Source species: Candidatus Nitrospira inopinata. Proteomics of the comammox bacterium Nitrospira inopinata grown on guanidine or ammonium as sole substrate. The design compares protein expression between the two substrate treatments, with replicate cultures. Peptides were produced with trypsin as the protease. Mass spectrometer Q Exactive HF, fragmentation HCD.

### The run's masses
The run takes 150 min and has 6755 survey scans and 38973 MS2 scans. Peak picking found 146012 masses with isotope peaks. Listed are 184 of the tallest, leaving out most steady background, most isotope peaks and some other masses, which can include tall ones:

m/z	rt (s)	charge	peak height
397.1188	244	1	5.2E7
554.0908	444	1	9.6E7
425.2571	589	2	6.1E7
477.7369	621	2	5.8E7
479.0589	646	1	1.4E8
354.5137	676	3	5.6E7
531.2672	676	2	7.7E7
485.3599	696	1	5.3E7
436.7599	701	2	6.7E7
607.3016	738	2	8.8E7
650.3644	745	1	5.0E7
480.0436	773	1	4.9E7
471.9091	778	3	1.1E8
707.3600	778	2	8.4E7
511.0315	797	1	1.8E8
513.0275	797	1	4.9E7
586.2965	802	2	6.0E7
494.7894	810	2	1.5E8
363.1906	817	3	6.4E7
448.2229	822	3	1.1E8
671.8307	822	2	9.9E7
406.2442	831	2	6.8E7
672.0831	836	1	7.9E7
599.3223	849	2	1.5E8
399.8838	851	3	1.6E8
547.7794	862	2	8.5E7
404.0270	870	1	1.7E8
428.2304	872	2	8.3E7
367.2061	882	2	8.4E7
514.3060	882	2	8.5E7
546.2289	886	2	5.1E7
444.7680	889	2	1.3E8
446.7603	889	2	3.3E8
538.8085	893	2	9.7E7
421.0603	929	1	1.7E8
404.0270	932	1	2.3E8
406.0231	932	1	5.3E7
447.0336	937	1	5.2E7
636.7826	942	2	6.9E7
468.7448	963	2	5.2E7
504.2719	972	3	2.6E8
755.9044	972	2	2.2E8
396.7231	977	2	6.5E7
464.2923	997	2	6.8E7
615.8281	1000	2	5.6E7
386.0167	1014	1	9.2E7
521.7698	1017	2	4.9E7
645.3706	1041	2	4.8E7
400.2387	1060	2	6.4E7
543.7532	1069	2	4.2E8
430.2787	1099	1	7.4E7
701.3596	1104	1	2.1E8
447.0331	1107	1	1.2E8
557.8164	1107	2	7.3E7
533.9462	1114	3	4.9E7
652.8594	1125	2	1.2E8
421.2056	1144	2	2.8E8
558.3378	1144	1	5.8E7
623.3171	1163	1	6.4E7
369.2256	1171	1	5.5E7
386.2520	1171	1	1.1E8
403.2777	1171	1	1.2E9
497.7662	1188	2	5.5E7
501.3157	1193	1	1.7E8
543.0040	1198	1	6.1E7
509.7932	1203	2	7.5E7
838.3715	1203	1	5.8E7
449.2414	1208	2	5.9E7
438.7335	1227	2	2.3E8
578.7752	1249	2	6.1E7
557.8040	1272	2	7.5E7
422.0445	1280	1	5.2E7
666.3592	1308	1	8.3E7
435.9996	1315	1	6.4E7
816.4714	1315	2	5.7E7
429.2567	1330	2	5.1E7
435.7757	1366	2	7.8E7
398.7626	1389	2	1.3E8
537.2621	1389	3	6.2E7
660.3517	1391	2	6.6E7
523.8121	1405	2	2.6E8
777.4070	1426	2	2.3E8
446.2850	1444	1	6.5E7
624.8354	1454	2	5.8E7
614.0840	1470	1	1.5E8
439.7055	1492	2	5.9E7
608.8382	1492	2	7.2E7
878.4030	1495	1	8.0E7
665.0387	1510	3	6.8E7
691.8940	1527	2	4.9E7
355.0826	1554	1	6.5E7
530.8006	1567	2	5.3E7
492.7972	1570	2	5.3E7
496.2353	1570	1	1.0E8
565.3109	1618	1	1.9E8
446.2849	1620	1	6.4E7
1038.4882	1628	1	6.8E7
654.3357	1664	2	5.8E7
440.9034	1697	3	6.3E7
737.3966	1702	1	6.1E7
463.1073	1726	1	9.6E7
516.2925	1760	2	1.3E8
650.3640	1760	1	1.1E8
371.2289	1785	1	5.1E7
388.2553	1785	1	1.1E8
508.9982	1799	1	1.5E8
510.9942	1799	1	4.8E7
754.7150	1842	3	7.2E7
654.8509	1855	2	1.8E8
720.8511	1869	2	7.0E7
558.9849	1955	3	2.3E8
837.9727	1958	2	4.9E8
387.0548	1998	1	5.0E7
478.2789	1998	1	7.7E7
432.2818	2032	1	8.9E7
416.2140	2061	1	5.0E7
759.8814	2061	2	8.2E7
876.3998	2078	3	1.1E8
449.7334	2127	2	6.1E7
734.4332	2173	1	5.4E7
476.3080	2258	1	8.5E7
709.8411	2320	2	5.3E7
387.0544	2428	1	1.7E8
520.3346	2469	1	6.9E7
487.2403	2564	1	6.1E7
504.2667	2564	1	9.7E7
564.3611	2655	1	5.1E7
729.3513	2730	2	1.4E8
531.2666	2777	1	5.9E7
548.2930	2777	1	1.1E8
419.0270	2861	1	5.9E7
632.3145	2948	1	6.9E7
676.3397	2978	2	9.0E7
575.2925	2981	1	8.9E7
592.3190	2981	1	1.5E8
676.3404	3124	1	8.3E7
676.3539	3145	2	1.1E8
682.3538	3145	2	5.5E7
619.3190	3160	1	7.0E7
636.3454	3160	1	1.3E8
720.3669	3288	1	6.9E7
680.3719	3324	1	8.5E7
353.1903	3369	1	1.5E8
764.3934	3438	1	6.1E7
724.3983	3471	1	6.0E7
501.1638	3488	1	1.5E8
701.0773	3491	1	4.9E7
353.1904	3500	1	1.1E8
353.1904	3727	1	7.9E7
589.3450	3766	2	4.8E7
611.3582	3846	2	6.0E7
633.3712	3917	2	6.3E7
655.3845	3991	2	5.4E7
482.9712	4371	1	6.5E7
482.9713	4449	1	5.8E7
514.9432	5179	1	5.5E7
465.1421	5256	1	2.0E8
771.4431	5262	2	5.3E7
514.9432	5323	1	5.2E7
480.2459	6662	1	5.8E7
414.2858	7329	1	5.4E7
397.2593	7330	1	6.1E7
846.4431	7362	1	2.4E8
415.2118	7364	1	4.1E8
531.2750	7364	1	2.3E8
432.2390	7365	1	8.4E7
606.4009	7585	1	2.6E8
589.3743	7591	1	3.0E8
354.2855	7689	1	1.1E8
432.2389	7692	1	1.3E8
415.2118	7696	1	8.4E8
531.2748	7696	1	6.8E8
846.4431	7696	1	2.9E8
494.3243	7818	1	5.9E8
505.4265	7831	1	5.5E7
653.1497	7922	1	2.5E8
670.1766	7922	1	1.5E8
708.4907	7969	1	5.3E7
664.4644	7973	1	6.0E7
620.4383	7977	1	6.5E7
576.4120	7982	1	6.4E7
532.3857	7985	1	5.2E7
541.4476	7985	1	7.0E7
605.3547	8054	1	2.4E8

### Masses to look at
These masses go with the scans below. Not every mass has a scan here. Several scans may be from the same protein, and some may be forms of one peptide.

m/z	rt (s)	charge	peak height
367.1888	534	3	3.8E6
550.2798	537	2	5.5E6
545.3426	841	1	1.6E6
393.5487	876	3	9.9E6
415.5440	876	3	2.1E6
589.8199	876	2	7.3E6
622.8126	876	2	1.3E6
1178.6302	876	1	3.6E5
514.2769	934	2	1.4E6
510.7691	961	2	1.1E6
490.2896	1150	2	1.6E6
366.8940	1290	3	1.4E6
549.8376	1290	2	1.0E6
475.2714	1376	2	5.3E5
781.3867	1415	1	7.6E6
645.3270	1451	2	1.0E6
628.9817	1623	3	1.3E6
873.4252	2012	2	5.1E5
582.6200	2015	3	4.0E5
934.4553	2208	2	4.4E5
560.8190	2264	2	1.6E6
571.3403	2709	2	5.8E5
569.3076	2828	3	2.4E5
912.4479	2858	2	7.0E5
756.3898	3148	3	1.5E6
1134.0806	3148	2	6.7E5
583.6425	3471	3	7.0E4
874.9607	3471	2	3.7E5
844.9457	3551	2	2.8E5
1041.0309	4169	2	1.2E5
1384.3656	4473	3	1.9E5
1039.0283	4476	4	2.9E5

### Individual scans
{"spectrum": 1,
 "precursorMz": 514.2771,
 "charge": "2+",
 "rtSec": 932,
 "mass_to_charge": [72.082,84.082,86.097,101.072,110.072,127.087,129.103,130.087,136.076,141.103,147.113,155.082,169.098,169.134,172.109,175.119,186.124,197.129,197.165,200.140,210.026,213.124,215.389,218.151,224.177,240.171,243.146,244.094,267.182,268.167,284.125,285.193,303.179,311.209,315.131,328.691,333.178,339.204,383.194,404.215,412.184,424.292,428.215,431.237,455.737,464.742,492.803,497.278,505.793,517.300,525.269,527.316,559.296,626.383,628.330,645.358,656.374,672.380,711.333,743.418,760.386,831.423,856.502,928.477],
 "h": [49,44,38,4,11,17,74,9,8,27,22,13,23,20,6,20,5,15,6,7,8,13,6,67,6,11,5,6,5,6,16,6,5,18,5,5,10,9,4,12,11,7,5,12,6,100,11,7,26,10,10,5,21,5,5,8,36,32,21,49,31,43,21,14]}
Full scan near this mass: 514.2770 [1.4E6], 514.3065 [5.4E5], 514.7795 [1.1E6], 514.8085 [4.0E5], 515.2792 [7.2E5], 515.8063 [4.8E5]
Peaks accounted for: 147.113 [y1], 218.151 [y2], 333.178 [y3], 404.215 [y4], 517.300 [y5], 645.358 [y6], 760.386 [y7], 831.423 [y8], 928.477 [y9], 464.742 [y9 2+], 197.129 [b2], 268.167 [b3], 383.194 [b4], 129.103 [y1-H2O], 130.087 [y1-NH3], 200.140 [y2-H2O], 628.330 [y6-NH3], 455.737 [y9-H2O 2+], 169.134 [a2], 240.171 [a3], 141.103 [PA-CO internal], 169.098 [PA internal], 244.094 [DQ internal], 284.125 [PAD internal], 315.131 [ADQ internal], 412.184 [PADQ internal], 428.215 [ADQL internal], 525.269 [PADQL internal], 72.082 [imm V], 84.082 [imm K-NH3], 86.097 [imm L/I], 101.072 [imm Q]
Peptide candidates:
1. VPADQLADAK (99%)
From: Cytochrome c domain-containing protein (NITINOP_1958, A0A0S4KZ06, Candidatus Nitrospira)

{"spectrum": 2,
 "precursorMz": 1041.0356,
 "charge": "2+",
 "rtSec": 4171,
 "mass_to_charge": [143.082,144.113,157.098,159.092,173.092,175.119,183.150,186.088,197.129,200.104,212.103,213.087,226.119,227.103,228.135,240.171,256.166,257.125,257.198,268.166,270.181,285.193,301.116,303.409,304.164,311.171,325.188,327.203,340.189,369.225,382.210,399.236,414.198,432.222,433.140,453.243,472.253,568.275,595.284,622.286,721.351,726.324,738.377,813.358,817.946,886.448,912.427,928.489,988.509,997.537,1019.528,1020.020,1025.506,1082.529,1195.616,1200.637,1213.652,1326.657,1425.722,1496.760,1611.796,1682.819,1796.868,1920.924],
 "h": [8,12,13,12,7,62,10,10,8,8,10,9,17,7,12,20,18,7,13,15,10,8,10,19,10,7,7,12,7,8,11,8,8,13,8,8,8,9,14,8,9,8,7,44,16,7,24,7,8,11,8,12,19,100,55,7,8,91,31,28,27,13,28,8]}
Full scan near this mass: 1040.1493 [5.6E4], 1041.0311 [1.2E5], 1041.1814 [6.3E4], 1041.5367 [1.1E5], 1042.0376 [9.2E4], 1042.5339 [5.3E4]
Peaks accounted for: 175.119 [y1], 304.164 [y2], 432.222 [y3], 595.284 [y4], 726.324 [y5], 813.358 [y6], 912.427 [y7], 1025.506 [y8], 1082.529 [y9], 1195.616 [y10], 1326.657 [y11], 1425.722 [y12], 1496.760 [y13], 1611.796 [y14], 1682.819 [y15], 1796.868 [y16], 285.193 [b2], 399.236 [b3], 886.448 [b8], 268.166 [b2-NH3], 382.210 [b3-NH3], 453.243 [b4-NH3], 568.275 [b5-NH3], 738.377 [b7-NH3], 144.113 [a1], 257.198 [a2], 186.088 [NA internal], 228.135 [LN internal], 270.181 [GLV internal], 301.116 [NAD internal], 414.198 [LNAD internal]
Peptide candidates:
1. [Carbamyl]-KLNADAVMIGLVSMYQER (70%)
2. K[Carbamyl]LNADAVMIGLVSMYQER (20%)
From: Lipoprotein (NITINOP_0116, A0A0S4KRY2, Candidatus Nitrospira)

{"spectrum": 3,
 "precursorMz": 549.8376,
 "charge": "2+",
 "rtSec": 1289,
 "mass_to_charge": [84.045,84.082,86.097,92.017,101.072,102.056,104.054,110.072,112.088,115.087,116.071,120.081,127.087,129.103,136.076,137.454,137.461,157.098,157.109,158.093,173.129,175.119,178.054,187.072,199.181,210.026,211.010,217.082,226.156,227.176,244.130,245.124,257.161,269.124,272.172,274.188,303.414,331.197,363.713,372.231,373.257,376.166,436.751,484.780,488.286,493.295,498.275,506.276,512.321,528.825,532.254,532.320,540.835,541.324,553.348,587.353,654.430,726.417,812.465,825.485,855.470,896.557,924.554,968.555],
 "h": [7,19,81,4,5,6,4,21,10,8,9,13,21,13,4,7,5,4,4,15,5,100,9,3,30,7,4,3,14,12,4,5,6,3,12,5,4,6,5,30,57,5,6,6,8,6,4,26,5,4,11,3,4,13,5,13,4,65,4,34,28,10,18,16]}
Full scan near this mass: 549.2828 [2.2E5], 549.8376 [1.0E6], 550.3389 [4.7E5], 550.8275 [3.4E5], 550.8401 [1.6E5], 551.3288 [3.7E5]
Peaks accounted for: 175.119 [y1], 274.188 [y2], 373.257 [y3], 488.286 [y4], 587.353 [y5], 372.231 [y6 2+], 436.751 [y7 2+], 493.295 [y8 2+], 227.176 [b2], 512.321 [b4], 726.417 [b6], 363.713 [b6 2+], 825.485 [b7], 924.554 [b8], 157.109 [y1-H2O], 158.093 [y1-NH3], 257.161 [y2-NH3], 855.470 [y7-NH3], 968.555 [y8-NH3], 484.780 [y8-NH3 2+], 199.181 [a2], 896.557 [a8], 540.835 [parent-H2O 2+], 541.324 [parent-NH3 2+], 84.045 [imm E-H2O], 86.097 [imm L/I], 102.056 [imm E], 112.088 [imm R-NH3]
Peptide candidates:
1. ILERVDVVR (99%)
From: Uncharacterized protein (NITINOP_0053, A0A0S4KRL7, Candidatus Nitrospira)

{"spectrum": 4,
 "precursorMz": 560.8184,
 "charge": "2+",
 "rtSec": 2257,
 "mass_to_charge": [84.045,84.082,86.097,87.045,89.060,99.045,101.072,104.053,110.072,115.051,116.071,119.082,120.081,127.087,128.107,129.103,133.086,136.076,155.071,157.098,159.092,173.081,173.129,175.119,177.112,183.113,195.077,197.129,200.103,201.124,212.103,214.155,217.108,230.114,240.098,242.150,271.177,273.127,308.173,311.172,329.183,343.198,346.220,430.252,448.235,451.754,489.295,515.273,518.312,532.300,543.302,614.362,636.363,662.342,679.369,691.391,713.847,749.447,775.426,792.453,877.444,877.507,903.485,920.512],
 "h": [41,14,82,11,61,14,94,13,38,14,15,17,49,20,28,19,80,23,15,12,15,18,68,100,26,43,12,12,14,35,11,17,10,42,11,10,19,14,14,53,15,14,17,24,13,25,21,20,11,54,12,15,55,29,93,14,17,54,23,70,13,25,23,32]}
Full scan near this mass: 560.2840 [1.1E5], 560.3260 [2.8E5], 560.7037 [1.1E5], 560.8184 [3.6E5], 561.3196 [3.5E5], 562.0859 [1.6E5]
Peaks accounted for: 175.119 [y1], 346.220 [y2], 532.300 [y3], 679.369 [y4], 792.453 [y5], 920.512 [y6], 201.124 [b2], 329.183 [b3], 515.273 [y3-NH3], 662.342 [y4-NH3], 903.485 [y6-NH3], 183.113 [b2-H2O], 311.172 [b3-H2O], 173.129 [a2], 212.103 [TQ-H2O internal], 214.155 [QL-CO internal], 230.114 [TQ internal], 242.150 [QL internal], 343.198 [TQL internal], 84.045 [imm Q-NH3], 86.097 [imm L/I], 101.072 [imm Q], 120.081 [imm F], 159.092 [imm W]
Peptide candidates:
1. VTQLFWK[Carbamyl]R (90%)
From: Lipoprotein (NITINOP_0116, A0A0S4KRY2, Candidatus Nitrospira)

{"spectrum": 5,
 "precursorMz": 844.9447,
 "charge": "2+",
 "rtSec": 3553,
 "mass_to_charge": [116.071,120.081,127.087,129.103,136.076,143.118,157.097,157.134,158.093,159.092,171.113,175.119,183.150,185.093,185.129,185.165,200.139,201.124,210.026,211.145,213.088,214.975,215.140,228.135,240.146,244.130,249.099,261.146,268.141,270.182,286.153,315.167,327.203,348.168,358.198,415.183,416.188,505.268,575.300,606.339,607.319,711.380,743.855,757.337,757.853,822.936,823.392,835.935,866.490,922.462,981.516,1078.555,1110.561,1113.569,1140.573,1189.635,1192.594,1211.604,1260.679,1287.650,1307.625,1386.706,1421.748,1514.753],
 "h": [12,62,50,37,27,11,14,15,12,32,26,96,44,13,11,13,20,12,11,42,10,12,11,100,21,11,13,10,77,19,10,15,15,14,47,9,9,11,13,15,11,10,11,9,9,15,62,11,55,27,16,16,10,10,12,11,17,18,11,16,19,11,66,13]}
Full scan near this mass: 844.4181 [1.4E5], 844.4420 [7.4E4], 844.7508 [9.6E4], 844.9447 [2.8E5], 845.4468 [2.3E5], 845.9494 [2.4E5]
Peaks accounted for: 175.119 [y1], 606.339 [y5], 866.490 [y7], 981.516 [y8], 1110.561 [y9], 1211.604 [y10], 1421.748 [y12], 711.380 [y12 2+], 268.141 [b2], 823.392 [b7], 1140.573 [b10], 1287.650 [b11], 1386.706 [b12], 1514.753 [b13], 158.093 [y1-NH3], 286.153 [y2-NH3], 348.168 [b3-NH3], 240.146 [a2], 835.935 [parent-H2O 2+], 143.118 [LG-CO internal], 171.113 [LG internal], 183.150 [PL-CO internal], 200.139 [VQ-CO internal], 211.145 [PL internal], 215.140 [LT internal], 228.135 [VQ internal], 120.081 [imm F]
Peptide candidates:
1. [Gln->pyro-Glu]-QRPLTEDFLGFVQR (99%)
From: Lipoprotein (NITINOP_0116, A0A0S4KRY2, Candidatus Nitrospira)

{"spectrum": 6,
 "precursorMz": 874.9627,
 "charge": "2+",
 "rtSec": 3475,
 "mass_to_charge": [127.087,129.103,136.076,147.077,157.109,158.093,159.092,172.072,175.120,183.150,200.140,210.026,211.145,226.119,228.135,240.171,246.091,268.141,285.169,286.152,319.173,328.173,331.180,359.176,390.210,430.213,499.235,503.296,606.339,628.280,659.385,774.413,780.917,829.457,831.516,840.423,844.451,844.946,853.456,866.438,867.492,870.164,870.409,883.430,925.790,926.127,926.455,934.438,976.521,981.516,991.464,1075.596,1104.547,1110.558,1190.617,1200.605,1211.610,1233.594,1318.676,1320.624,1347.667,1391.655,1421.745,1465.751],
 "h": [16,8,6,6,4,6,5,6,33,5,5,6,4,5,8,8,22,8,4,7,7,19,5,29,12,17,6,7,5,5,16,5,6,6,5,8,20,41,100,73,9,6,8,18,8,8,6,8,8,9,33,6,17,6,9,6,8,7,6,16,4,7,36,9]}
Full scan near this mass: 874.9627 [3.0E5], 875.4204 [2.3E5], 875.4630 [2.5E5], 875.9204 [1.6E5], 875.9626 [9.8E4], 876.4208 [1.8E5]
Against scan 5, this peptide measures about 60.04 Da heavier. Recurring here: that scan's y1, y5, y8, y9, y10 and y12. Moved by the same mass: that scan's b2 to 328.173, b7 to 883.430, b10 to 1200.605, b11 to 1347.667.
Peaks accounted for: 175.120 [y1], 606.339 [y5], 981.516 [y8], 1110.558 [y9], 1211.610 [y10], 1421.745 [y12], 172.072 [b1], 328.173 [b2], 883.430 [b7], 1200.605 [b10], 1347.667 [b11], 157.109 [y1-H2O], 158.093 [y1-NH3], 285.169 [y2-H2O], 286.152 [y2-NH3], 780.917 [y13-NH3 2+], 866.438 [parent-NH3 2+]
Peptide candidates:
1. [Carbamyl]-QRPLTEDFLGFVQR (90%)
From: Lipoprotein (NITINOP_0116, A0A0S4KRY2, Candidatus Nitrospira)

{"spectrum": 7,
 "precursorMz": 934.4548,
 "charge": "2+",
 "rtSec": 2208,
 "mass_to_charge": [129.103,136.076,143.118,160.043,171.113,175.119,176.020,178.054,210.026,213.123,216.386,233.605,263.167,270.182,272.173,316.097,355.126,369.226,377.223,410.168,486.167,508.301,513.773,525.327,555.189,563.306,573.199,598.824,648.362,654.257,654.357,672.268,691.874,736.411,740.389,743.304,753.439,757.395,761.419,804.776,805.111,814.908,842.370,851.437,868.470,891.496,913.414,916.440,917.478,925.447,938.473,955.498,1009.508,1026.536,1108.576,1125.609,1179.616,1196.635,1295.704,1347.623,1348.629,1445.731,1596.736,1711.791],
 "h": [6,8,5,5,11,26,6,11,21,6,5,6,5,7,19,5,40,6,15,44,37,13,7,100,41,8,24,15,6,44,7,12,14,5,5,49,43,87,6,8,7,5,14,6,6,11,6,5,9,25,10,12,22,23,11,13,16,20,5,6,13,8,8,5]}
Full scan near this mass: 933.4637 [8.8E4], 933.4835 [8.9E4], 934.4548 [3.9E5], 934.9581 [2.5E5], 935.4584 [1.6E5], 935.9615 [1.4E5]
Peaks accounted for: 175.119 [y1], 272.173 [y2], 525.327 [y4], 753.439 [y6], 868.470 [y7], 955.498 [y8], 1026.536 [y9], 513.773 [y9 2+], 1125.609 [y10], 563.306 [y10 2+], 1196.635 [y11], 598.824 [y11 2+], 1295.704 [y12], 648.362 [y12 2+], 691.874 [y13 2+], 757.395 [y14 2+], 814.908 [y15 2+], 355.126 [b3], 486.167 [b4], 573.199 [b5], 672.268 [b6], 743.304 [b7], 842.370 [b8], 913.414 [b9], 1596.736 [b15], 508.301 [y4-NH3], 736.411 [y6-NH3], 851.437 [y7-NH3], 938.473 [y8-NH3], 1009.508 [y9-NH3], 1108.576 [y10-NH3], 1179.616 [y11-NH3], 555.189 [b5-H2O], 654.257 [b6-H2O], 925.447 [parent-H2O 2+], 143.118 [VA-CO internal], 171.113 [VA internal], 270.182 [VAV internal]
Peptide candidates:
1. [Gln->pyro-Glu]-QQDMSVAVASDVEPRPR (99%)
From: Lipoprotein (NITINOP_0116, A0A0S4KRY2, Candidatus Nitrospira)

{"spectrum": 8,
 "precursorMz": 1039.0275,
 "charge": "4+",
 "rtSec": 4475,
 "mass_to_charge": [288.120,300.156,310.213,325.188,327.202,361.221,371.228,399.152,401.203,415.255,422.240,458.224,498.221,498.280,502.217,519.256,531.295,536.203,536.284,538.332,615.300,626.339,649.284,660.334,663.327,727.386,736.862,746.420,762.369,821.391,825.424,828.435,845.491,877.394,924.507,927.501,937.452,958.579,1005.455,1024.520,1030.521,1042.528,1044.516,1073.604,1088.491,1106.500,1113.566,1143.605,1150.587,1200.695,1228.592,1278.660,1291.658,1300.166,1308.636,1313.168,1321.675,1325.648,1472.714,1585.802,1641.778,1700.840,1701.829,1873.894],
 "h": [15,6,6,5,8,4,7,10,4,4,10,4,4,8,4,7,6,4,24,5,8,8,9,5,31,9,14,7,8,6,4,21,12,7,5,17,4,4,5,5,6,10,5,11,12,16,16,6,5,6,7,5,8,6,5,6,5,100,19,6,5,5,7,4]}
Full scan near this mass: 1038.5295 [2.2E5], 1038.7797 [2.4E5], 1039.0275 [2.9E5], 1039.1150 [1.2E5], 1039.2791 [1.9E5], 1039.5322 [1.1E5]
Peaks accounted for: 361.221 [y3], 498.280 [y4], 626.339 [y6], 727.386 [y7], 828.435 [y8], 927.501 [y9], 1042.528 [y10], 1113.566 [y11], 1228.592 [y12], 1325.648 [y13], 663.327 [y13 2+], 1472.714 [y14], 736.862 [y14 2+], 1585.802 [y15], 1700.840 [y16], 649.284 [b6], 762.369 [b7], 877.394 [b8], 1005.455 [b9], 1106.500 [b10], 1641.778 [b15], 1024.520 [y10-H2O], 1088.491 [b10-H2O], 288.120 [TAD internal], 300.156 [ADL internal], 310.213 [PLV internal], 325.188 [PIN internal], 399.152 [PDAD internal], 401.203 [TADL internal], 422.240 [PPIN internal], 458.224 [LDQT internal], 498.221 [PDADV internal], 536.284 [PPINN internal]
Peptide candidates:
1. IYEGADLDQTPPINNPLVLDVTADLFPDADVTTGAHVSR isolated at M+3 (99%)
From: Uncharacterized protein (NITINOP_0053, A0A0S4KRL7, Candidatus Nitrospira)

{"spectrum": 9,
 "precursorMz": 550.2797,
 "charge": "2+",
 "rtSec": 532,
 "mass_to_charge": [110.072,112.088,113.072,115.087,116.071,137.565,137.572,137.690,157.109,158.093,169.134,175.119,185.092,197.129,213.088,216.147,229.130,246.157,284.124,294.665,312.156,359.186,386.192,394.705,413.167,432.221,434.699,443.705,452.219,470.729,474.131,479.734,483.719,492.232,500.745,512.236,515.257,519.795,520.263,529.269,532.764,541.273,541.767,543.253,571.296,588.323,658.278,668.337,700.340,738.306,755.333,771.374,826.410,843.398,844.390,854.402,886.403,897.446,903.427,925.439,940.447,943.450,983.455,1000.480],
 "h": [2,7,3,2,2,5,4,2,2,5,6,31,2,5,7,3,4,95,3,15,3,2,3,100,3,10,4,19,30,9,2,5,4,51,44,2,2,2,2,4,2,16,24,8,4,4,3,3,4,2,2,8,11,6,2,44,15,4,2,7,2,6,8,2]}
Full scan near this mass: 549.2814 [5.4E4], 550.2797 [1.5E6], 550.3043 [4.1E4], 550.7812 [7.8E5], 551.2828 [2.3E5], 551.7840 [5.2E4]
Peaks accounted for: 175.119 [y1], 246.157 [y2], 432.221 [y4], 588.323 [y5], 294.665 [y5 2+], 359.186 [y6 2+], 394.705 [y7 2+], 903.427 [y8], 452.219 [y8 2+], 1000.480 [y9], 500.745 [y9 2+], 197.129 [b2], 312.156 [b3], 512.236 [b5], 668.337 [b6], 854.402 [b8], 925.439 [b9], 157.109 [y1-H2O], 158.093 [y1-NH3], 229.130 [y2-NH3], 571.296 [y5-NH3], 700.340 [y6-NH3], 771.374 [y7-NH3], 386.192 [y7-NH3 2+], 886.403 [y8-NH3], 443.705 [y8-NH3 2+], 983.455 [y9-NH3], 492.232 [y9-NH3 2+], 169.134 [a2], 826.410 [a8], 897.446 [a9], 541.273 [parent-H2O 2+], 541.767 [parent-NH3 2+], 185.092 [PD-CO internal], 213.088 [PD internal], 284.124 [PDA internal], 413.167 [PDAE internal], 112.088 [imm R-NH3]
Peptide candidates:
1. VPDAERGEAR (99%)
From: Cytochrome c domain-containing protein (NITINOP_3148, A0A0S4KY46, Candidatus Nitrospira)

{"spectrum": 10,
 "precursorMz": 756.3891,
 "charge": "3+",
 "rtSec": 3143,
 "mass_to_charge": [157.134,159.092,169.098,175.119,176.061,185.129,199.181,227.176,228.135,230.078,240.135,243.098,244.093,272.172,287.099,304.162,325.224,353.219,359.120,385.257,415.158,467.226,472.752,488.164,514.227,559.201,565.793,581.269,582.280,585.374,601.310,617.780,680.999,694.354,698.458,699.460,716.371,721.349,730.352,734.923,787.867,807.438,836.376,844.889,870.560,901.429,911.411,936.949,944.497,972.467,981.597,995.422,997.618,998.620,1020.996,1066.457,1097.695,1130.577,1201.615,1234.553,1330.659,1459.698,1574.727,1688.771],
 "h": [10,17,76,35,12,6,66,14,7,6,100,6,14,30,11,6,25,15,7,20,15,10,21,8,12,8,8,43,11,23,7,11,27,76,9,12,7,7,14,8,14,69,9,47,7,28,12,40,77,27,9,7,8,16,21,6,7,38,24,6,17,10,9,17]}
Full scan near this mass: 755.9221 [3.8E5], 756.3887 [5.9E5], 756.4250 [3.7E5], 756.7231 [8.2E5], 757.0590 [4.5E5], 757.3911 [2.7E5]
Peaks accounted for: 175.119 [y1], 304.162 [y2], 467.226 [y3], 581.269 [y4], 694.354 [y5], 807.438 [y6], 944.497 [y7], 472.752 [y7 2+], 1130.577 [y8], 565.793 [y8 2+], 1201.615 [y9], 601.310 [y9 2+], 1330.659 [y10], 1459.698 [y11], 730.352 [y11 2+], 1574.727 [y12], 787.867 [y12 2+], 1688.771 [y13], 844.889 [y13 2+], 901.429 [y14 2+], 936.949 [y15 2+], 972.467 [y16 2+], 1020.996 [y17 2+], 680.999 [y17 3+], 227.176 [b2], 721.349 [y11-H2O 2+], 836.376 [y13-NH3 2+], 199.181 [a2], 157.134 [AI-CO internal], 169.098 [PA internal], 185.129 [AI internal], 228.135 [IN internal], 230.078 [ND internal], 240.135 [PAA internal], 353.219 [IPAA internal], 359.120 [NDE internal], 488.164 [NDEE internal], 159.092 [imm W]
Peptide candidates:
1. LIPAAINDEEAWHIINYER (99%)
From: Cytochrome c domain-containing protein (NITINOP_1958, A0A0S4KZ06, Candidatus Nitrospira)

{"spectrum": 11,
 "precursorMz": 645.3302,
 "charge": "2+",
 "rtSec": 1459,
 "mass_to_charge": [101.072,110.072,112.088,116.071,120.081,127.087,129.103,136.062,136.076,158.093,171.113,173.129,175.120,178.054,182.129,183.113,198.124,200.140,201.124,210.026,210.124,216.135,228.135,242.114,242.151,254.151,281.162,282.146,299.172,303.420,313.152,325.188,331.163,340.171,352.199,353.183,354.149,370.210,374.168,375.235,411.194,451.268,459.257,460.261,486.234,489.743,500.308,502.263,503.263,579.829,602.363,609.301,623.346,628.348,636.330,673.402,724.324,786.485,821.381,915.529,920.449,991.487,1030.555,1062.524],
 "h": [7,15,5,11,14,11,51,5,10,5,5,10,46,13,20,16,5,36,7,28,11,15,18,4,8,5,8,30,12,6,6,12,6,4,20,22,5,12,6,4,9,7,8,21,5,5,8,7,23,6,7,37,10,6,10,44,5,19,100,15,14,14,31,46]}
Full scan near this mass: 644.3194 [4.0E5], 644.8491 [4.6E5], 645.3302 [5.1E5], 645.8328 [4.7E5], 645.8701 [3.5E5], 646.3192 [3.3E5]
Peaks accounted for: 175.120 [y1], 609.301 [y5], 724.324 [y6], 821.381 [y7], 411.194 [y7 2+], 920.449 [y8], 991.487 [y9], 1062.524 [y10], 228.135 [b2], 299.172 [b3], 370.210 [b4], 158.093 [y1-NH3], 210.124 [b2-H2O], 281.162 [b3-H2O], 282.146 [b3-NH3], 352.199 [b4-H2O], 353.183 [b4-NH3], 451.268 [b5-H2O], 101.072 [a1], 200.140 [a2], 636.330 [parent-H2O 2+], 171.113 [VA internal], 242.151 [VAA internal], 112.088 [imm R-NH3], 136.076 [imm Y]
Peptide candidates:
1. QVAAVPDYAAER (99%)
From: Lipoprotein (NITINOP_0116, A0A0S4KRY2, Candidatus Nitrospira)

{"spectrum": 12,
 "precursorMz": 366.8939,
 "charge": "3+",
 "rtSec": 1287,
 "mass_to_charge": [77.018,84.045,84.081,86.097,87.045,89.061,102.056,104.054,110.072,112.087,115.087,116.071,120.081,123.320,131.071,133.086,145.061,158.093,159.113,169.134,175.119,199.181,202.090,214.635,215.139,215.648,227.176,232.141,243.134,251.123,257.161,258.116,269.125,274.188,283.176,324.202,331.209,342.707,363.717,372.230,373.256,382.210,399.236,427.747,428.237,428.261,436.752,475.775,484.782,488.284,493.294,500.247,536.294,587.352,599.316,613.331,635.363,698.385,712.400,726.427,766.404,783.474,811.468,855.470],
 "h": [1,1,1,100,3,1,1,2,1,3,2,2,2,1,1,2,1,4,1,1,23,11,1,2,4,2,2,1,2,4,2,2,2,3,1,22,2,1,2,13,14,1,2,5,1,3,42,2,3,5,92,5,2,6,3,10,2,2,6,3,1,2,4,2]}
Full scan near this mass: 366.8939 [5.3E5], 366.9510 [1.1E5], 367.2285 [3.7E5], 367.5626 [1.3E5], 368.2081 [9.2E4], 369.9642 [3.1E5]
Same neutral mass as scan 3, in a different charge state and at about the same time. The peaks in common include scan 3's y1, y2, y3, y4, y5, y6 2+, y7 2+ and y8 2+.
Peaks accounted for: 175.119 [y1], 274.188 [y2], 373.256 [y3], 488.284 [y4], 587.352 [y5], 372.230 [y6 2+], 436.752 [y7 2+], 493.294 [y8 2+], 227.176 [b2], 158.093 [y1-NH3], 257.161 [y2-NH3], 855.470 [y7-NH3], 427.747 [y7-H2O 2+], 428.237 [y7-NH3 2+], 484.782 [y8-NH3 2+], 199.181 [a2], 215.139 [LE-CO internal], 243.134 [LE internal], 399.236 [LER internal], 500.247 [ERVD internal], 84.045 [imm E-H2O], 86.097 [imm L/I], 102.056 [imm E], 112.087 [imm R-NH3]
Peptide candidates:
1. ILERVDVVR (99%)
From: Uncharacterized protein (NITINOP_0053, A0A0S4KRL7, Candidatus Nitrospira)

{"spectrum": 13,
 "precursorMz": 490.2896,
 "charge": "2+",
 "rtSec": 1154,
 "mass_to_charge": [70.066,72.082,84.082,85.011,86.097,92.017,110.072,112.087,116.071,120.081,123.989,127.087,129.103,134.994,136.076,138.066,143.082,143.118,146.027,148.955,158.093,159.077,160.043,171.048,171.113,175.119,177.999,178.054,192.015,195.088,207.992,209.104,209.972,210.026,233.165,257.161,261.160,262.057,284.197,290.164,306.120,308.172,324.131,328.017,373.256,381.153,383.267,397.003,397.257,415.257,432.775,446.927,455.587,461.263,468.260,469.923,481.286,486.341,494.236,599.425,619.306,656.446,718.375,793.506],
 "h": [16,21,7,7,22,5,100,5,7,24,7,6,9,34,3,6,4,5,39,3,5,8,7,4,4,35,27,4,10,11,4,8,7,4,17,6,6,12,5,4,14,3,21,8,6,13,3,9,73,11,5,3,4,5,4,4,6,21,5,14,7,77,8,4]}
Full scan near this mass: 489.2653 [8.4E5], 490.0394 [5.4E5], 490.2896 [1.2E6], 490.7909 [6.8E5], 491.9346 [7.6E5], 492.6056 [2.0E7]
Peaks accounted for: 175.119 [y1], 373.256 [y3], 486.341 [y4], 599.425 [y5], 656.446 [y6], 793.506 [y7], 397.257 [y7 2+], 432.775 [y8 2+], 324.131 [b3], 381.153 [b4], 494.236 [b5], 158.093 [y1-NH3], 257.161 [y2-NH3], 306.120 [b3-H2O], 159.077 [a2], 481.286 [parent-H2O 2+], 143.118 [GI-CO internal], 171.113 [GI internal], 195.088 [HG internal], 209.104 [AH internal], 284.197 [GII internal], 308.172 [HGI internal], 383.267 [GIIV internal], 72.082 [imm V], 86.097 [imm L/I], 110.072 [imm H], 112.087 [imm R-NH3]
Peptide candidates:
1. DAHGIIVVR (99%)
From: Uncharacterized protein (NITINOP_0053, A0A0S4KRL7, Candidatus Nitrospira)

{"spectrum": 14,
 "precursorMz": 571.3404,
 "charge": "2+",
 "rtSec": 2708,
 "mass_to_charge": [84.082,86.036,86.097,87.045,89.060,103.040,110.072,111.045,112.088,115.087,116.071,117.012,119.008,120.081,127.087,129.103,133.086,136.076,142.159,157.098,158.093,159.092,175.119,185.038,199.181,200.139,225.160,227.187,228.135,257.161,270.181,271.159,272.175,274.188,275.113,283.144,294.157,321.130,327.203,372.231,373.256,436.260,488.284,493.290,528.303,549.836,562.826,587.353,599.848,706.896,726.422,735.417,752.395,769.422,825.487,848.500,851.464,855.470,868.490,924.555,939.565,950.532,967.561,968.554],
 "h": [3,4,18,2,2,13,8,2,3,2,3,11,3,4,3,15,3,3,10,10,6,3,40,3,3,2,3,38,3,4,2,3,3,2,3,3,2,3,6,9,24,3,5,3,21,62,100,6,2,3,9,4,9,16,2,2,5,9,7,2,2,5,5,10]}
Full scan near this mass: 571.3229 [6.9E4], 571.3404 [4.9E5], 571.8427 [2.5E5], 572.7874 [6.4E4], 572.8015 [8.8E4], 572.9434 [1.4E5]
Against scan 3, the neutral mass is about 43.01 Da heavier. Recurring here: that scan's y1, y2, y3, y4, y5, y6 2+ and y8 2+. Moved by the same mass: scan 3's b2 to 270.181, b6 to 769.422, b7 to 868.490, b8 to 967.561.
Peaks accounted for: 175.119 [y1], 274.188 [y2], 373.256 [y3], 488.284 [y4], 587.353 [y5], 372.231 [y6 2+], 493.290 [y8 2+], 157.098 [b1], 270.181 [b2], 769.422 [b6], 868.490 [b7], 967.561 [b8], 158.093 [y1-NH3], 257.161 [y2-NH3], 726.422 [y6-NH3], 855.470 [y7-NH3], 968.554 [y8-NH3], 752.395 [b6-NH3], 851.464 [b7-NH3], 950.532 [b8-NH3], 129.103 [a1], 939.565 [a8], 562.826 [parent-NH3 2+], 86.097 [imm L/I], 112.088 [imm R-NH3]
Peptide candidates:
1. [Carbamyl]-ILERVDVVR (90%)
From: Uncharacterized protein (NITINOP_0053, A0A0S4KRL7, Candidatus Nitrospira)

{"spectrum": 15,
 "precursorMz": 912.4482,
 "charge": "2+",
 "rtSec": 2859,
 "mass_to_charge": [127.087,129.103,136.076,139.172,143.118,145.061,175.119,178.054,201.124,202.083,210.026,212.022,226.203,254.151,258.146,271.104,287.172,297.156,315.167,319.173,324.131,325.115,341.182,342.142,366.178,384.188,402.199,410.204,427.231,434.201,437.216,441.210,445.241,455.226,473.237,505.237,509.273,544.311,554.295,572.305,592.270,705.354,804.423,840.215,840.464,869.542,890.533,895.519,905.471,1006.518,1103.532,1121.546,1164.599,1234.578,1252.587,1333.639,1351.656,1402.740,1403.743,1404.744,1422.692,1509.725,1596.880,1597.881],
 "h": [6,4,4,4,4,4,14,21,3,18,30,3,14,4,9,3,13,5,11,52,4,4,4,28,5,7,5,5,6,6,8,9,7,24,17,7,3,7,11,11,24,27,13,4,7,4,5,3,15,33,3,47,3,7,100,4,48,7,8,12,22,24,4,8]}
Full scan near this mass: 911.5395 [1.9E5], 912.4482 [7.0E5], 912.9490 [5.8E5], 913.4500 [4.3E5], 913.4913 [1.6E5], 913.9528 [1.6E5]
Peaks accounted for: 175.119 [y1], 319.173 [y3], 434.201 [y4], 505.237 [y5], 592.270 [y6], 705.354 [y7], 804.423 [y8], 905.471 [y9], 1006.518 [y10], 1121.546 [y11], 1252.587 [y12], 1351.656 [y13], 1422.692 [y14], 1509.725 [y15], 145.061 [b2], 202.083 [b3], 315.167 [b4], 402.199 [b5], 473.237 [b6], 572.305 [b7], 1103.532 [y11-H2O], 1234.578 [y12-H2O], 1333.639 [y13-H2O], 297.156 [b4-H2O], 384.188 [b5-H2O], 455.226 [b6-H2O], 554.295 [b7-H2O], 287.172 [a4], 445.241 [a6], 544.311 [a7], 201.124 [LS internal], 258.146 [GLS internal]
Peptide candidates:
1. SGGLSAVMDTTVLSADGSR (99%)
From: Uncharacterized protein (NITINOP_0053, A0A0S4KRL7, Candidatus Nitrospira)

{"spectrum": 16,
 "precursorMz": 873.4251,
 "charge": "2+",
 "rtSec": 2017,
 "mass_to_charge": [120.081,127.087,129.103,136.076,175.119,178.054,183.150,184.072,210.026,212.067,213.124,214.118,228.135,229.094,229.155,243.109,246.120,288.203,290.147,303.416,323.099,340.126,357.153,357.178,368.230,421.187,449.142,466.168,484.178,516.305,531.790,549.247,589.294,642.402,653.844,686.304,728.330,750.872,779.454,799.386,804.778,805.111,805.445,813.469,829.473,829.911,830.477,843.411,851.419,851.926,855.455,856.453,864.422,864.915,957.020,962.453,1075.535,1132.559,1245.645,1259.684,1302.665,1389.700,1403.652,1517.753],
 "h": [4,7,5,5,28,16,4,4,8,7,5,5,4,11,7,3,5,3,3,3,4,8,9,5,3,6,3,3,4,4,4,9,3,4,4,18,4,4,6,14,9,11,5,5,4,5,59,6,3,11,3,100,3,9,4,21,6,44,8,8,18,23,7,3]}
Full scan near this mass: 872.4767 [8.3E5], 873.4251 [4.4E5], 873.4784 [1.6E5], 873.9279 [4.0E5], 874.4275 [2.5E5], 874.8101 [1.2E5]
Peaks accounted for: 175.119 [y1], 290.147 [y2], 421.187 [y3], 549.247 [y4], 686.304 [y5], 799.386 [y6], 962.453 [y7], 1075.535 [y8], 1132.559 [y9], 1245.645 [y10], 1302.665 [y11], 1389.700 [y12], 1517.753 [y13], 229.094 [b2], 357.153 [b3], 750.872 [y13-NH3 2+], 212.067 [b2-NH3], 340.126 [b3-NH3], 484.178 [b5-NH3], 864.422 [parent-H2O 2+], 864.915 [parent-NH3 2+], 228.135 [GIG internal], 243.109 [NQ internal], 136.076 [imm Y]
Peptide candidates:
1. NNQSGIGLYLHQMDR (99%)
From: Uncharacterized protein (NITINOP_0053, A0A0S4KRL7, Candidatus Nitrospira)

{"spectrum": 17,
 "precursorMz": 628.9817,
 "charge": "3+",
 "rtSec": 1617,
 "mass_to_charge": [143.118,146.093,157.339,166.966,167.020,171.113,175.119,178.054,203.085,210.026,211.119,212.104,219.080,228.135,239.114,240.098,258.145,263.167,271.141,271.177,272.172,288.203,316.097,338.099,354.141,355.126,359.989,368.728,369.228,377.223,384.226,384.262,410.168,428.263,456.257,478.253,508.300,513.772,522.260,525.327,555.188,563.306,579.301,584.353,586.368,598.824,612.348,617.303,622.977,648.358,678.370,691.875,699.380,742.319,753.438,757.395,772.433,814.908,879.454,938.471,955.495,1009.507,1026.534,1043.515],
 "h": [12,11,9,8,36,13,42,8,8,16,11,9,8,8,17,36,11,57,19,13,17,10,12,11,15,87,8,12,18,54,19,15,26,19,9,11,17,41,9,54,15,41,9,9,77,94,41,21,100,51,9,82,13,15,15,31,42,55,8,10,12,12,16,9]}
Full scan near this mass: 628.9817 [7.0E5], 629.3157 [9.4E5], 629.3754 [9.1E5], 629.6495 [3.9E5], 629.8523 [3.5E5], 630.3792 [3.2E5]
Against scan 7, the neutral mass is about 17.03 Da heavier. Recurring here: that scan's y9, y9 2+, y10 2+, y11 2+, y12 2+, y13 2+, y14 2+ and y15 2+.
Peaks accounted for: 175.119 [y1], 272.172 [y2], 525.327 [y4], 263.167 [y4 2+], 753.438 [y6], 377.223 [y6 2+], 955.495 [y8], 478.253 [y8 2+], 1026.534 [y9], 513.772 [y9 2+], 563.306 [y10 2+], 598.824 [y11 2+], 648.358 [y12 2+], 691.875 [y13 2+], 757.395 [y14 2+], 814.908 [y15 2+], 508.300 [y4-NH3], 938.471 [y8-NH3], 1009.507 [y9-NH3], 239.114 [b2-H2O], 240.098 [b2-NH3], 354.141 [b3-H2O], 355.126 [b3-NH3], 742.319 [b7-H2O], 622.977 [parent-H2O 3+], 143.118 [VA-CO internal], 171.113 [VA internal], 219.080 [MS internal], 258.145 [SVA internal]
Peptide candidates:
1. QQDMSVAVASDVEPRPR (99%)
From: Lipoprotein (NITINOP_0116, A0A0S4KRY2, Candidatus Nitrospira)

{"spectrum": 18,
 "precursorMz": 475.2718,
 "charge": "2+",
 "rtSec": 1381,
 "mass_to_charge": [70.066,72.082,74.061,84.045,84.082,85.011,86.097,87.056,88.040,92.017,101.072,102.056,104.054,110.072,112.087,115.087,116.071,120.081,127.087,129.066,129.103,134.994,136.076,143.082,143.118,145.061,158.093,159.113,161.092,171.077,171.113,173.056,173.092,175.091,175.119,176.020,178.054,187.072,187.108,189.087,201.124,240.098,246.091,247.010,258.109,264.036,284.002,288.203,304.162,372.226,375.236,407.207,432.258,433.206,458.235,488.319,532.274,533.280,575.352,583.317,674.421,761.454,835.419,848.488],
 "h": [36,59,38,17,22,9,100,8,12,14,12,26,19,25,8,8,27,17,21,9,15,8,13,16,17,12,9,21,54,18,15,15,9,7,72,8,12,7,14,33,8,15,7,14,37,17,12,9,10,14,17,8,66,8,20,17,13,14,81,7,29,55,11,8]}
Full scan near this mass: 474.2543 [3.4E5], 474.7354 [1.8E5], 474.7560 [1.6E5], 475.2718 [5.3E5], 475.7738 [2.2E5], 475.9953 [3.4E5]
Peaks accounted for: 175.119 [y1], 288.203 [y2], 375.236 [y3], 488.319 [y4], 575.352 [y5], 674.421 [y6], 761.454 [y7], 848.488 [y8], 189.087 [b2], 158.093 [y1-NH3], 372.226 [y7-H2O 2+], 171.077 [b2-H2O], 258.109 [b3-H2O], 74.061 [a1], 161.092 [a2], 159.113 [SV-CO internal], 187.108 [SV internal], 201.124 [SL internal], 72.082 [imm V], 86.097 [imm L/I], 112.087 [imm R-NH3]
Peptide candidates:
1. TSSVSLSLR (99%)
From: PDZ domain-containing protein (NITINOP_3270, A0A0S4L2H1, Candidatus Nitrospira)

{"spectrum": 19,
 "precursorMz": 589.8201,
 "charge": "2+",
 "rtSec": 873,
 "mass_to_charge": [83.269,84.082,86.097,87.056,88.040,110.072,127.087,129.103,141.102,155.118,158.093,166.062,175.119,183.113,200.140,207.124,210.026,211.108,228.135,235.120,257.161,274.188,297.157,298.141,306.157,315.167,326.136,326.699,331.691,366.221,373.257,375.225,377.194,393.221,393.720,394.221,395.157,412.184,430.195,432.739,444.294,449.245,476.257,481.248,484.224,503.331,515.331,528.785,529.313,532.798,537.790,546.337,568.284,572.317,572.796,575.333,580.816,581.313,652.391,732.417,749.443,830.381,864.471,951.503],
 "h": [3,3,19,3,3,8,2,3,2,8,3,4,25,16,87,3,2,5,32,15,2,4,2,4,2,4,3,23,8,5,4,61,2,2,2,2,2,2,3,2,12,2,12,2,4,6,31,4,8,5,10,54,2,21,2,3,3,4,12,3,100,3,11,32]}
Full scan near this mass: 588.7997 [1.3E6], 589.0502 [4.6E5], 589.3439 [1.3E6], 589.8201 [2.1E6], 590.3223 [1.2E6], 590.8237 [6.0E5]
Peaks accounted for: 175.119 [y1], 274.188 [y2], 373.257 [y3], 444.294 [y4], 515.331 [y5], 652.391 [y6], 326.699 [y6 2+], 749.443 [y7], 375.225 [y7 2+], 864.471 [y8], 432.739 [y8 2+], 951.503 [y9], 476.257 [y9 2+], 532.798 [y10 2+], 228.135 [b2], 315.167 [b3], 430.195 [b4], 158.093 [y1-NH3], 257.161 [y2-NH3], 732.417 [y7-NH3], 211.108 [b2-NH3], 297.157 [b3-H2O], 298.141 [b3-NH3], 412.184 [b4-H2O], 87.056 [a1], 200.140 [a2], 580.816 [parent-H2O 2+], 207.124 [PH-CO internal], 235.120 [PH internal], 306.157 [PHA internal], 377.194 [PHAA internal], 575.333 [PHAAVV internal], 86.097 [imm L/I], 88.040 [imm D], 110.072 [imm H]
Peptide candidates:
1. NLSDPHAAVVR (99%)
From: Uncharacterized protein (NITINOP_0053, A0A0S4KRL7, Candidatus Nitrospira)

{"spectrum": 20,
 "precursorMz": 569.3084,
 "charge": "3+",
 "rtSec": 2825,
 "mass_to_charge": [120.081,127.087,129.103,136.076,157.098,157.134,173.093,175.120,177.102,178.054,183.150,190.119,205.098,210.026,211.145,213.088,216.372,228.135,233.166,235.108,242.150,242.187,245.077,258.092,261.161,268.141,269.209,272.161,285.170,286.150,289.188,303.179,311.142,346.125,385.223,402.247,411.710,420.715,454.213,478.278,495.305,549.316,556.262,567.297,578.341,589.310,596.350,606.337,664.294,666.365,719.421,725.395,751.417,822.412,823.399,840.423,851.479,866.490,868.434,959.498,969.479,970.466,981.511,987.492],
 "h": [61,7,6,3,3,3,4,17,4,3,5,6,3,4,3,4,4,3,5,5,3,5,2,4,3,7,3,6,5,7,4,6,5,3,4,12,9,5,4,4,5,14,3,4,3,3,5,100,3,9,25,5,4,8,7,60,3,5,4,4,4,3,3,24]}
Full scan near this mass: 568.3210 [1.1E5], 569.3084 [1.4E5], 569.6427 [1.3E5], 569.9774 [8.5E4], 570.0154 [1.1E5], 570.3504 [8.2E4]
Against scan 5, this peptide measures about 17.03 Da heavier. The peaks in common include scan 5's y1, y5, y7 and y8. Moved by the same mass: that scan's b2 to 285.170, b7 to 840.423.
Peaks accounted for: 175.120 [y1], 303.179 [y2], 402.247 [y3], 549.316 [y4], 606.337 [y5], 719.421 [y6], 866.490 [y7], 981.511 [y8], 285.170 [b2], 495.305 [b4], 596.350 [b5], 725.395 [b6], 840.423 [b7], 420.715 [b7 2+], 987.492 [b8], 286.150 [y2-NH3], 385.223 [y3-NH3], 589.310 [y5-NH3], 268.141 [b2-NH3], 478.278 [b4-NH3], 578.341 [b5-H2O], 822.412 [b7-H2O], 823.399 [b7-NH3], 411.710 [b7-H2O 2+], 969.479 [b8-H2O], 970.466 [b8-NH3], 959.498 [a8], 177.102 [GF-CO internal], 183.150 [PL-CO internal], 205.098 [GF internal], 211.145 [PL internal], 228.135 [VQ internal], 233.166 [FL-CO internal], 245.077 [ED internal], 261.161 [FL internal], 346.125 [TED internal], 556.262 [PLTED internal], 120.081 [imm F]
Peptide candidates:
1. QRPLTEDFLGFVQR (99%)
From: Lipoprotein (NITINOP_0116, A0A0S4KRY2, Candidatus Nitrospira)

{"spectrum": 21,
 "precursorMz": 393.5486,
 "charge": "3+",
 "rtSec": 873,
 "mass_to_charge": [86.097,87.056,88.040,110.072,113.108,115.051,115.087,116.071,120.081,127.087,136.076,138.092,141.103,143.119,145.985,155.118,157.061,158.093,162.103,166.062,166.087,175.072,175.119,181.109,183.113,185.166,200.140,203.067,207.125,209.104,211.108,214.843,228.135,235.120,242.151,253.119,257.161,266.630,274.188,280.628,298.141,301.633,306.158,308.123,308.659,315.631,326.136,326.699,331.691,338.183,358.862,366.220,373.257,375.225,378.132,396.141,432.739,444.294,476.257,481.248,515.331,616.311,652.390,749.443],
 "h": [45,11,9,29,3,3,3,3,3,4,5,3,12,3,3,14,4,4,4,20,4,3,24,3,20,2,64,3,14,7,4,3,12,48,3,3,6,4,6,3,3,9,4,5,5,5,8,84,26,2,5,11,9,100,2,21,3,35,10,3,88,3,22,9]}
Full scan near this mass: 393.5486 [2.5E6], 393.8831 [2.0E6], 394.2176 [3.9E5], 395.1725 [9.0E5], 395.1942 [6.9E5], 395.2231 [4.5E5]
Same neutral mass as scan 19, in a different charge state and at about the same time. Recurring here: that scan's y4, y5, y6, y6 2+, y7, y7 2+, y8 2+ and y9 2+.
Peaks accounted for: 175.119 [y1], 274.188 [y2], 373.257 [y3], 444.294 [y4], 515.331 [y5], 652.390 [y6], 326.699 [y6 2+], 749.443 [y7], 375.225 [y7 2+], 432.739 [y8 2+], 476.257 [y9 2+], 228.135 [b2], 158.093 [y1-NH3], 257.161 [y2-NH3], 211.108 [b2-NH3], 298.141 [b3-NH3], 87.056 [a1], 200.140 [a2], 175.072 [SD-CO internal], 181.109 [HA-CO internal], 203.067 [SD internal], 207.125 [PH-CO internal], 209.104 [HA internal], 235.120 [PH internal], 242.151 [AAV internal], 306.158 [PHA internal], 86.097 [imm L/I], 88.040 [imm D], 110.072 [imm H]
Peptide candidates:
1. NLSDPHAAVVR (99%)
From: Uncharacterized protein (NITINOP_0053, A0A0S4KRL7, Candidatus Nitrospira)

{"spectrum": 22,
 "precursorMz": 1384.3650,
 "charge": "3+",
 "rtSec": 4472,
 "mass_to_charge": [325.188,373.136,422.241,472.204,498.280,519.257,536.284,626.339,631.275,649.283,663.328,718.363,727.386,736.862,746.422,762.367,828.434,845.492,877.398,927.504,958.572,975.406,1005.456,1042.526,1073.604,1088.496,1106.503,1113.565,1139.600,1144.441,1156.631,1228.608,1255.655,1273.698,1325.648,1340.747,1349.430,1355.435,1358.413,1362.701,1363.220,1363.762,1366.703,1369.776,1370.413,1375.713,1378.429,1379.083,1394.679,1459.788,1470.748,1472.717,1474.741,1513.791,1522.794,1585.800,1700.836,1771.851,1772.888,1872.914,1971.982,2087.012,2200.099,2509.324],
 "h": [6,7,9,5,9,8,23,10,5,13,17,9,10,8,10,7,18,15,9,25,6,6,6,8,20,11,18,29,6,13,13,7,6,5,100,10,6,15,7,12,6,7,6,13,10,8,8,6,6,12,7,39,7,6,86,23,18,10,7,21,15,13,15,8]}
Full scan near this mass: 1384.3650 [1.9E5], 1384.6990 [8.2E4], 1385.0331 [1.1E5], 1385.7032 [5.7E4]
Peaks accounted for: 498.280 [y4], 626.339 [y6], 727.386 [y7], 828.434 [y8], 927.504 [y9], 1042.526 [y10], 1113.565 [y11], 1325.648 [y13], 663.328 [y13 2+], 1472.717 [y14], 736.862 [y14 2+], 1585.800 [y15], 1700.836 [y16], 1771.851 [y17], 1872.914 [y18], 1971.982 [y19], 2087.012 [y20], 2200.099 [y21], 1522.794 [y29 2+], 649.283 [b6], 762.367 [b7], 877.398 [b8], 1005.456 [b9], 1106.503 [b10], 1513.791 [y29-H2O 2+], 631.275 [b6-H2O], 1088.496 [b10-H2O], 325.188 [PIN internal], 373.136 [EGAD internal], 422.241 [PPIN internal], 472.204 [DLDQ internal], 536.284 [PPINN internal]
Peptide candidates:
1. IYEGADLDQTPPINNPLVLDVTADLFPDADVTTGAHVSR isolated at M+1 (99%)
From: Uncharacterized protein (NITINOP_0053, A0A0S4KRL7, Candidatus Nitrospira)

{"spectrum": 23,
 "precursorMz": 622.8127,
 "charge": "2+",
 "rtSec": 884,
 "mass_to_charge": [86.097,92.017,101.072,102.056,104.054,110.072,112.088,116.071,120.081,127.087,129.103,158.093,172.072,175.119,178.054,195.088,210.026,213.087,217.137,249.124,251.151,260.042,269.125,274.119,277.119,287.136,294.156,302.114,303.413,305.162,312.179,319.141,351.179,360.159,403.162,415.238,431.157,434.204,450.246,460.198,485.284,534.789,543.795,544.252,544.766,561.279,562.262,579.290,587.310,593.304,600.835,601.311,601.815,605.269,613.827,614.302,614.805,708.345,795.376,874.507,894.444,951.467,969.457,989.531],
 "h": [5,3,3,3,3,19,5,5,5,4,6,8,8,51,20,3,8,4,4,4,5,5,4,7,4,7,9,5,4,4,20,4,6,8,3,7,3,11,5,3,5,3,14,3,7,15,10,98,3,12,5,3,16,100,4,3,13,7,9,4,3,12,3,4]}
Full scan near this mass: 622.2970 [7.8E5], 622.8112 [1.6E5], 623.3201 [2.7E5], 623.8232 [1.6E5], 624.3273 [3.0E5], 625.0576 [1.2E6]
Peaks accounted for: 175.119 [y1], 312.179 [y2], 708.345 [y6], 795.376 [y7], 894.444 [y8], 951.467 [y9], 544.766 [y10 2+], 294.156 [b2], 351.179 [b3], 450.246 [b4], 158.093 [y1-NH3], 129.103 [a1], 614.302 [parent-NH3 2+], 86.097 [imm L/I], 110.072 [imm H], 112.088 [imm R-NH3]
Peptide candidates:
1. [Carbamyl]-IHGVSPSPDHR (90%)
From: Uncharacterized protein (NITINOP_0053, A0A0S4KRL7, Candidatus Nitrospira)

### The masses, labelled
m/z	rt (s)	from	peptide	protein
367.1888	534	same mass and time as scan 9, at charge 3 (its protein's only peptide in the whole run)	VPDAERGEAR	Cytochrome c domain-containing protein (A0A0S4KY46) (rests on one peptide)
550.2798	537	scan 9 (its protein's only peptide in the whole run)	VPDAERGEAR	Cytochrome c domain-containing protein (A0A0S4KY46) (rests on one peptide)
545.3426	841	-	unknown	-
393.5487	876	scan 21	NLSDPHAAVVR	Uncharacterized protein (A0A0S4KRL7)
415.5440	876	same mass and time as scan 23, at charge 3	[Carbamyl]-IHGVSPSPDHR	Uncharacterized protein (A0A0S4KRL7)
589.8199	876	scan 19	NLSDPHAAVVR	Uncharacterized protein (A0A0S4KRL7)
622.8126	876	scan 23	[Carbamyl]-IHGVSPSPDHR	Uncharacterized protein (A0A0S4KRL7)
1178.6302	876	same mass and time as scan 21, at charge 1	NLSDPHAAVVR	Uncharacterized protein (A0A0S4KRL7)
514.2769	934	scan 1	VPADQLADAK	Cytochrome c domain-containing protein (A0A0S4KZ06)
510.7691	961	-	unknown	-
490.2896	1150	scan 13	DAHGIIVVR	Uncharacterized protein (A0A0S4KRL7)
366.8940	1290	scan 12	ILERVDVVR	Uncharacterized protein (A0A0S4KRL7)
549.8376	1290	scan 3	ILERVDVVR	Uncharacterized protein (A0A0S4KRL7)
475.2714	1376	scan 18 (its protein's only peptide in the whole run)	TSSVSLSLR	PDZ domain-containing protein (A0A0S4L2H1) (rests on one peptide)
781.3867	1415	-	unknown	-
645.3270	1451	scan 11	QVAAVPDYAAER	Lipoprotein (A0A0S4KRY2)
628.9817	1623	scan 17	QQDMSVAVASDVEPRPR	Lipoprotein (A0A0S4KRY2)
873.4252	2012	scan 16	NNQSGIGLYLHQMDR	Uncharacterized protein (A0A0S4KRL7)
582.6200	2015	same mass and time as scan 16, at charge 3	NNQSGIGLYLHQMDR	Uncharacterized protein (A0A0S4KRL7)
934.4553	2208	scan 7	[Gln->pyro-Glu]-QQDMSVAVASDVEPRPR	Lipoprotein (A0A0S4KRY2)
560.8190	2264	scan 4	VTQLFWK[Carbamyl]R	Lipoprotein (A0A0S4KRY2)
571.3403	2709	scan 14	[Carbamyl]-ILERVDVVR	Uncharacterized protein (A0A0S4KRL7)
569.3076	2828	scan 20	QRPLTEDFLGFVQR	Lipoprotein (A0A0S4KRY2)
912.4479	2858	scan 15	SGGLSAVMDTTVLSADGSR	Uncharacterized protein (A0A0S4KRL7)
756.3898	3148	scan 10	LIPAAINDEEAWHIINYER	Cytochrome c domain-containing protein (A0A0S4KZ06)
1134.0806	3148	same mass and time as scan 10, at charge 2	LIPAAINDEEAWHIINYER	Cytochrome c domain-containing protein (A0A0S4KZ06)
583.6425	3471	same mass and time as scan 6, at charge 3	[Carbamyl]-QRPLTEDFLGFVQR	Lipoprotein (A0A0S4KRY2)
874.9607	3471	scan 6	[Carbamyl]-QRPLTEDFLGFVQR	Lipoprotein (A0A0S4KRY2)
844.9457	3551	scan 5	[Gln->pyro-Glu]-QRPLTEDFLGFVQR	Lipoprotein (A0A0S4KRY2)
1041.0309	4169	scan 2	[Carbamyl]-KLNADAVMIGLVSMYQER (site uncertain)	Lipoprotein (A0A0S4KRY2)
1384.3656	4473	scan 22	IYEGADLDQTPPINNPLVLDVTADLFPDADVTTGAHVSR isolated at M+1	Uncharacterized protein (A0A0S4KRL7)
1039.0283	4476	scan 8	IYEGADLDQTPPINNPLVLDVTADLFPDADVTTGAHVSR isolated at M+3	Uncharacterized protein (A0A0S4KRL7)

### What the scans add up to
- Scans 1 and 10: 2 peptides of Cytochrome c domain-containing protein (NITINOP_1958, A0A0S4KZ06, Candidatus Nitrospira). These scans cover residues 34-43 and 124-142 of its 148 residues.
- Scans 2, 4, 5, 6, 7, 11, 17 and 20: 5 peptides of Lipoprotein (NITINOP_0116, A0A0S4KRY2, Candidatus Nitrospira). These scans cover residues 87-123, 166-183 and 219-232 of its 256 residues.
- Scans 3, 8, 12, 13, 14, 15, 16, 19, 21, 22 and 23: 7 peptides of Uncharacterized protein (NITINOP_0053, A0A0S4KRL7, Candidatus Nitrospira). These scans cover residues 69-118, 176-184, 375-398 and 495-524 of its 541 residues.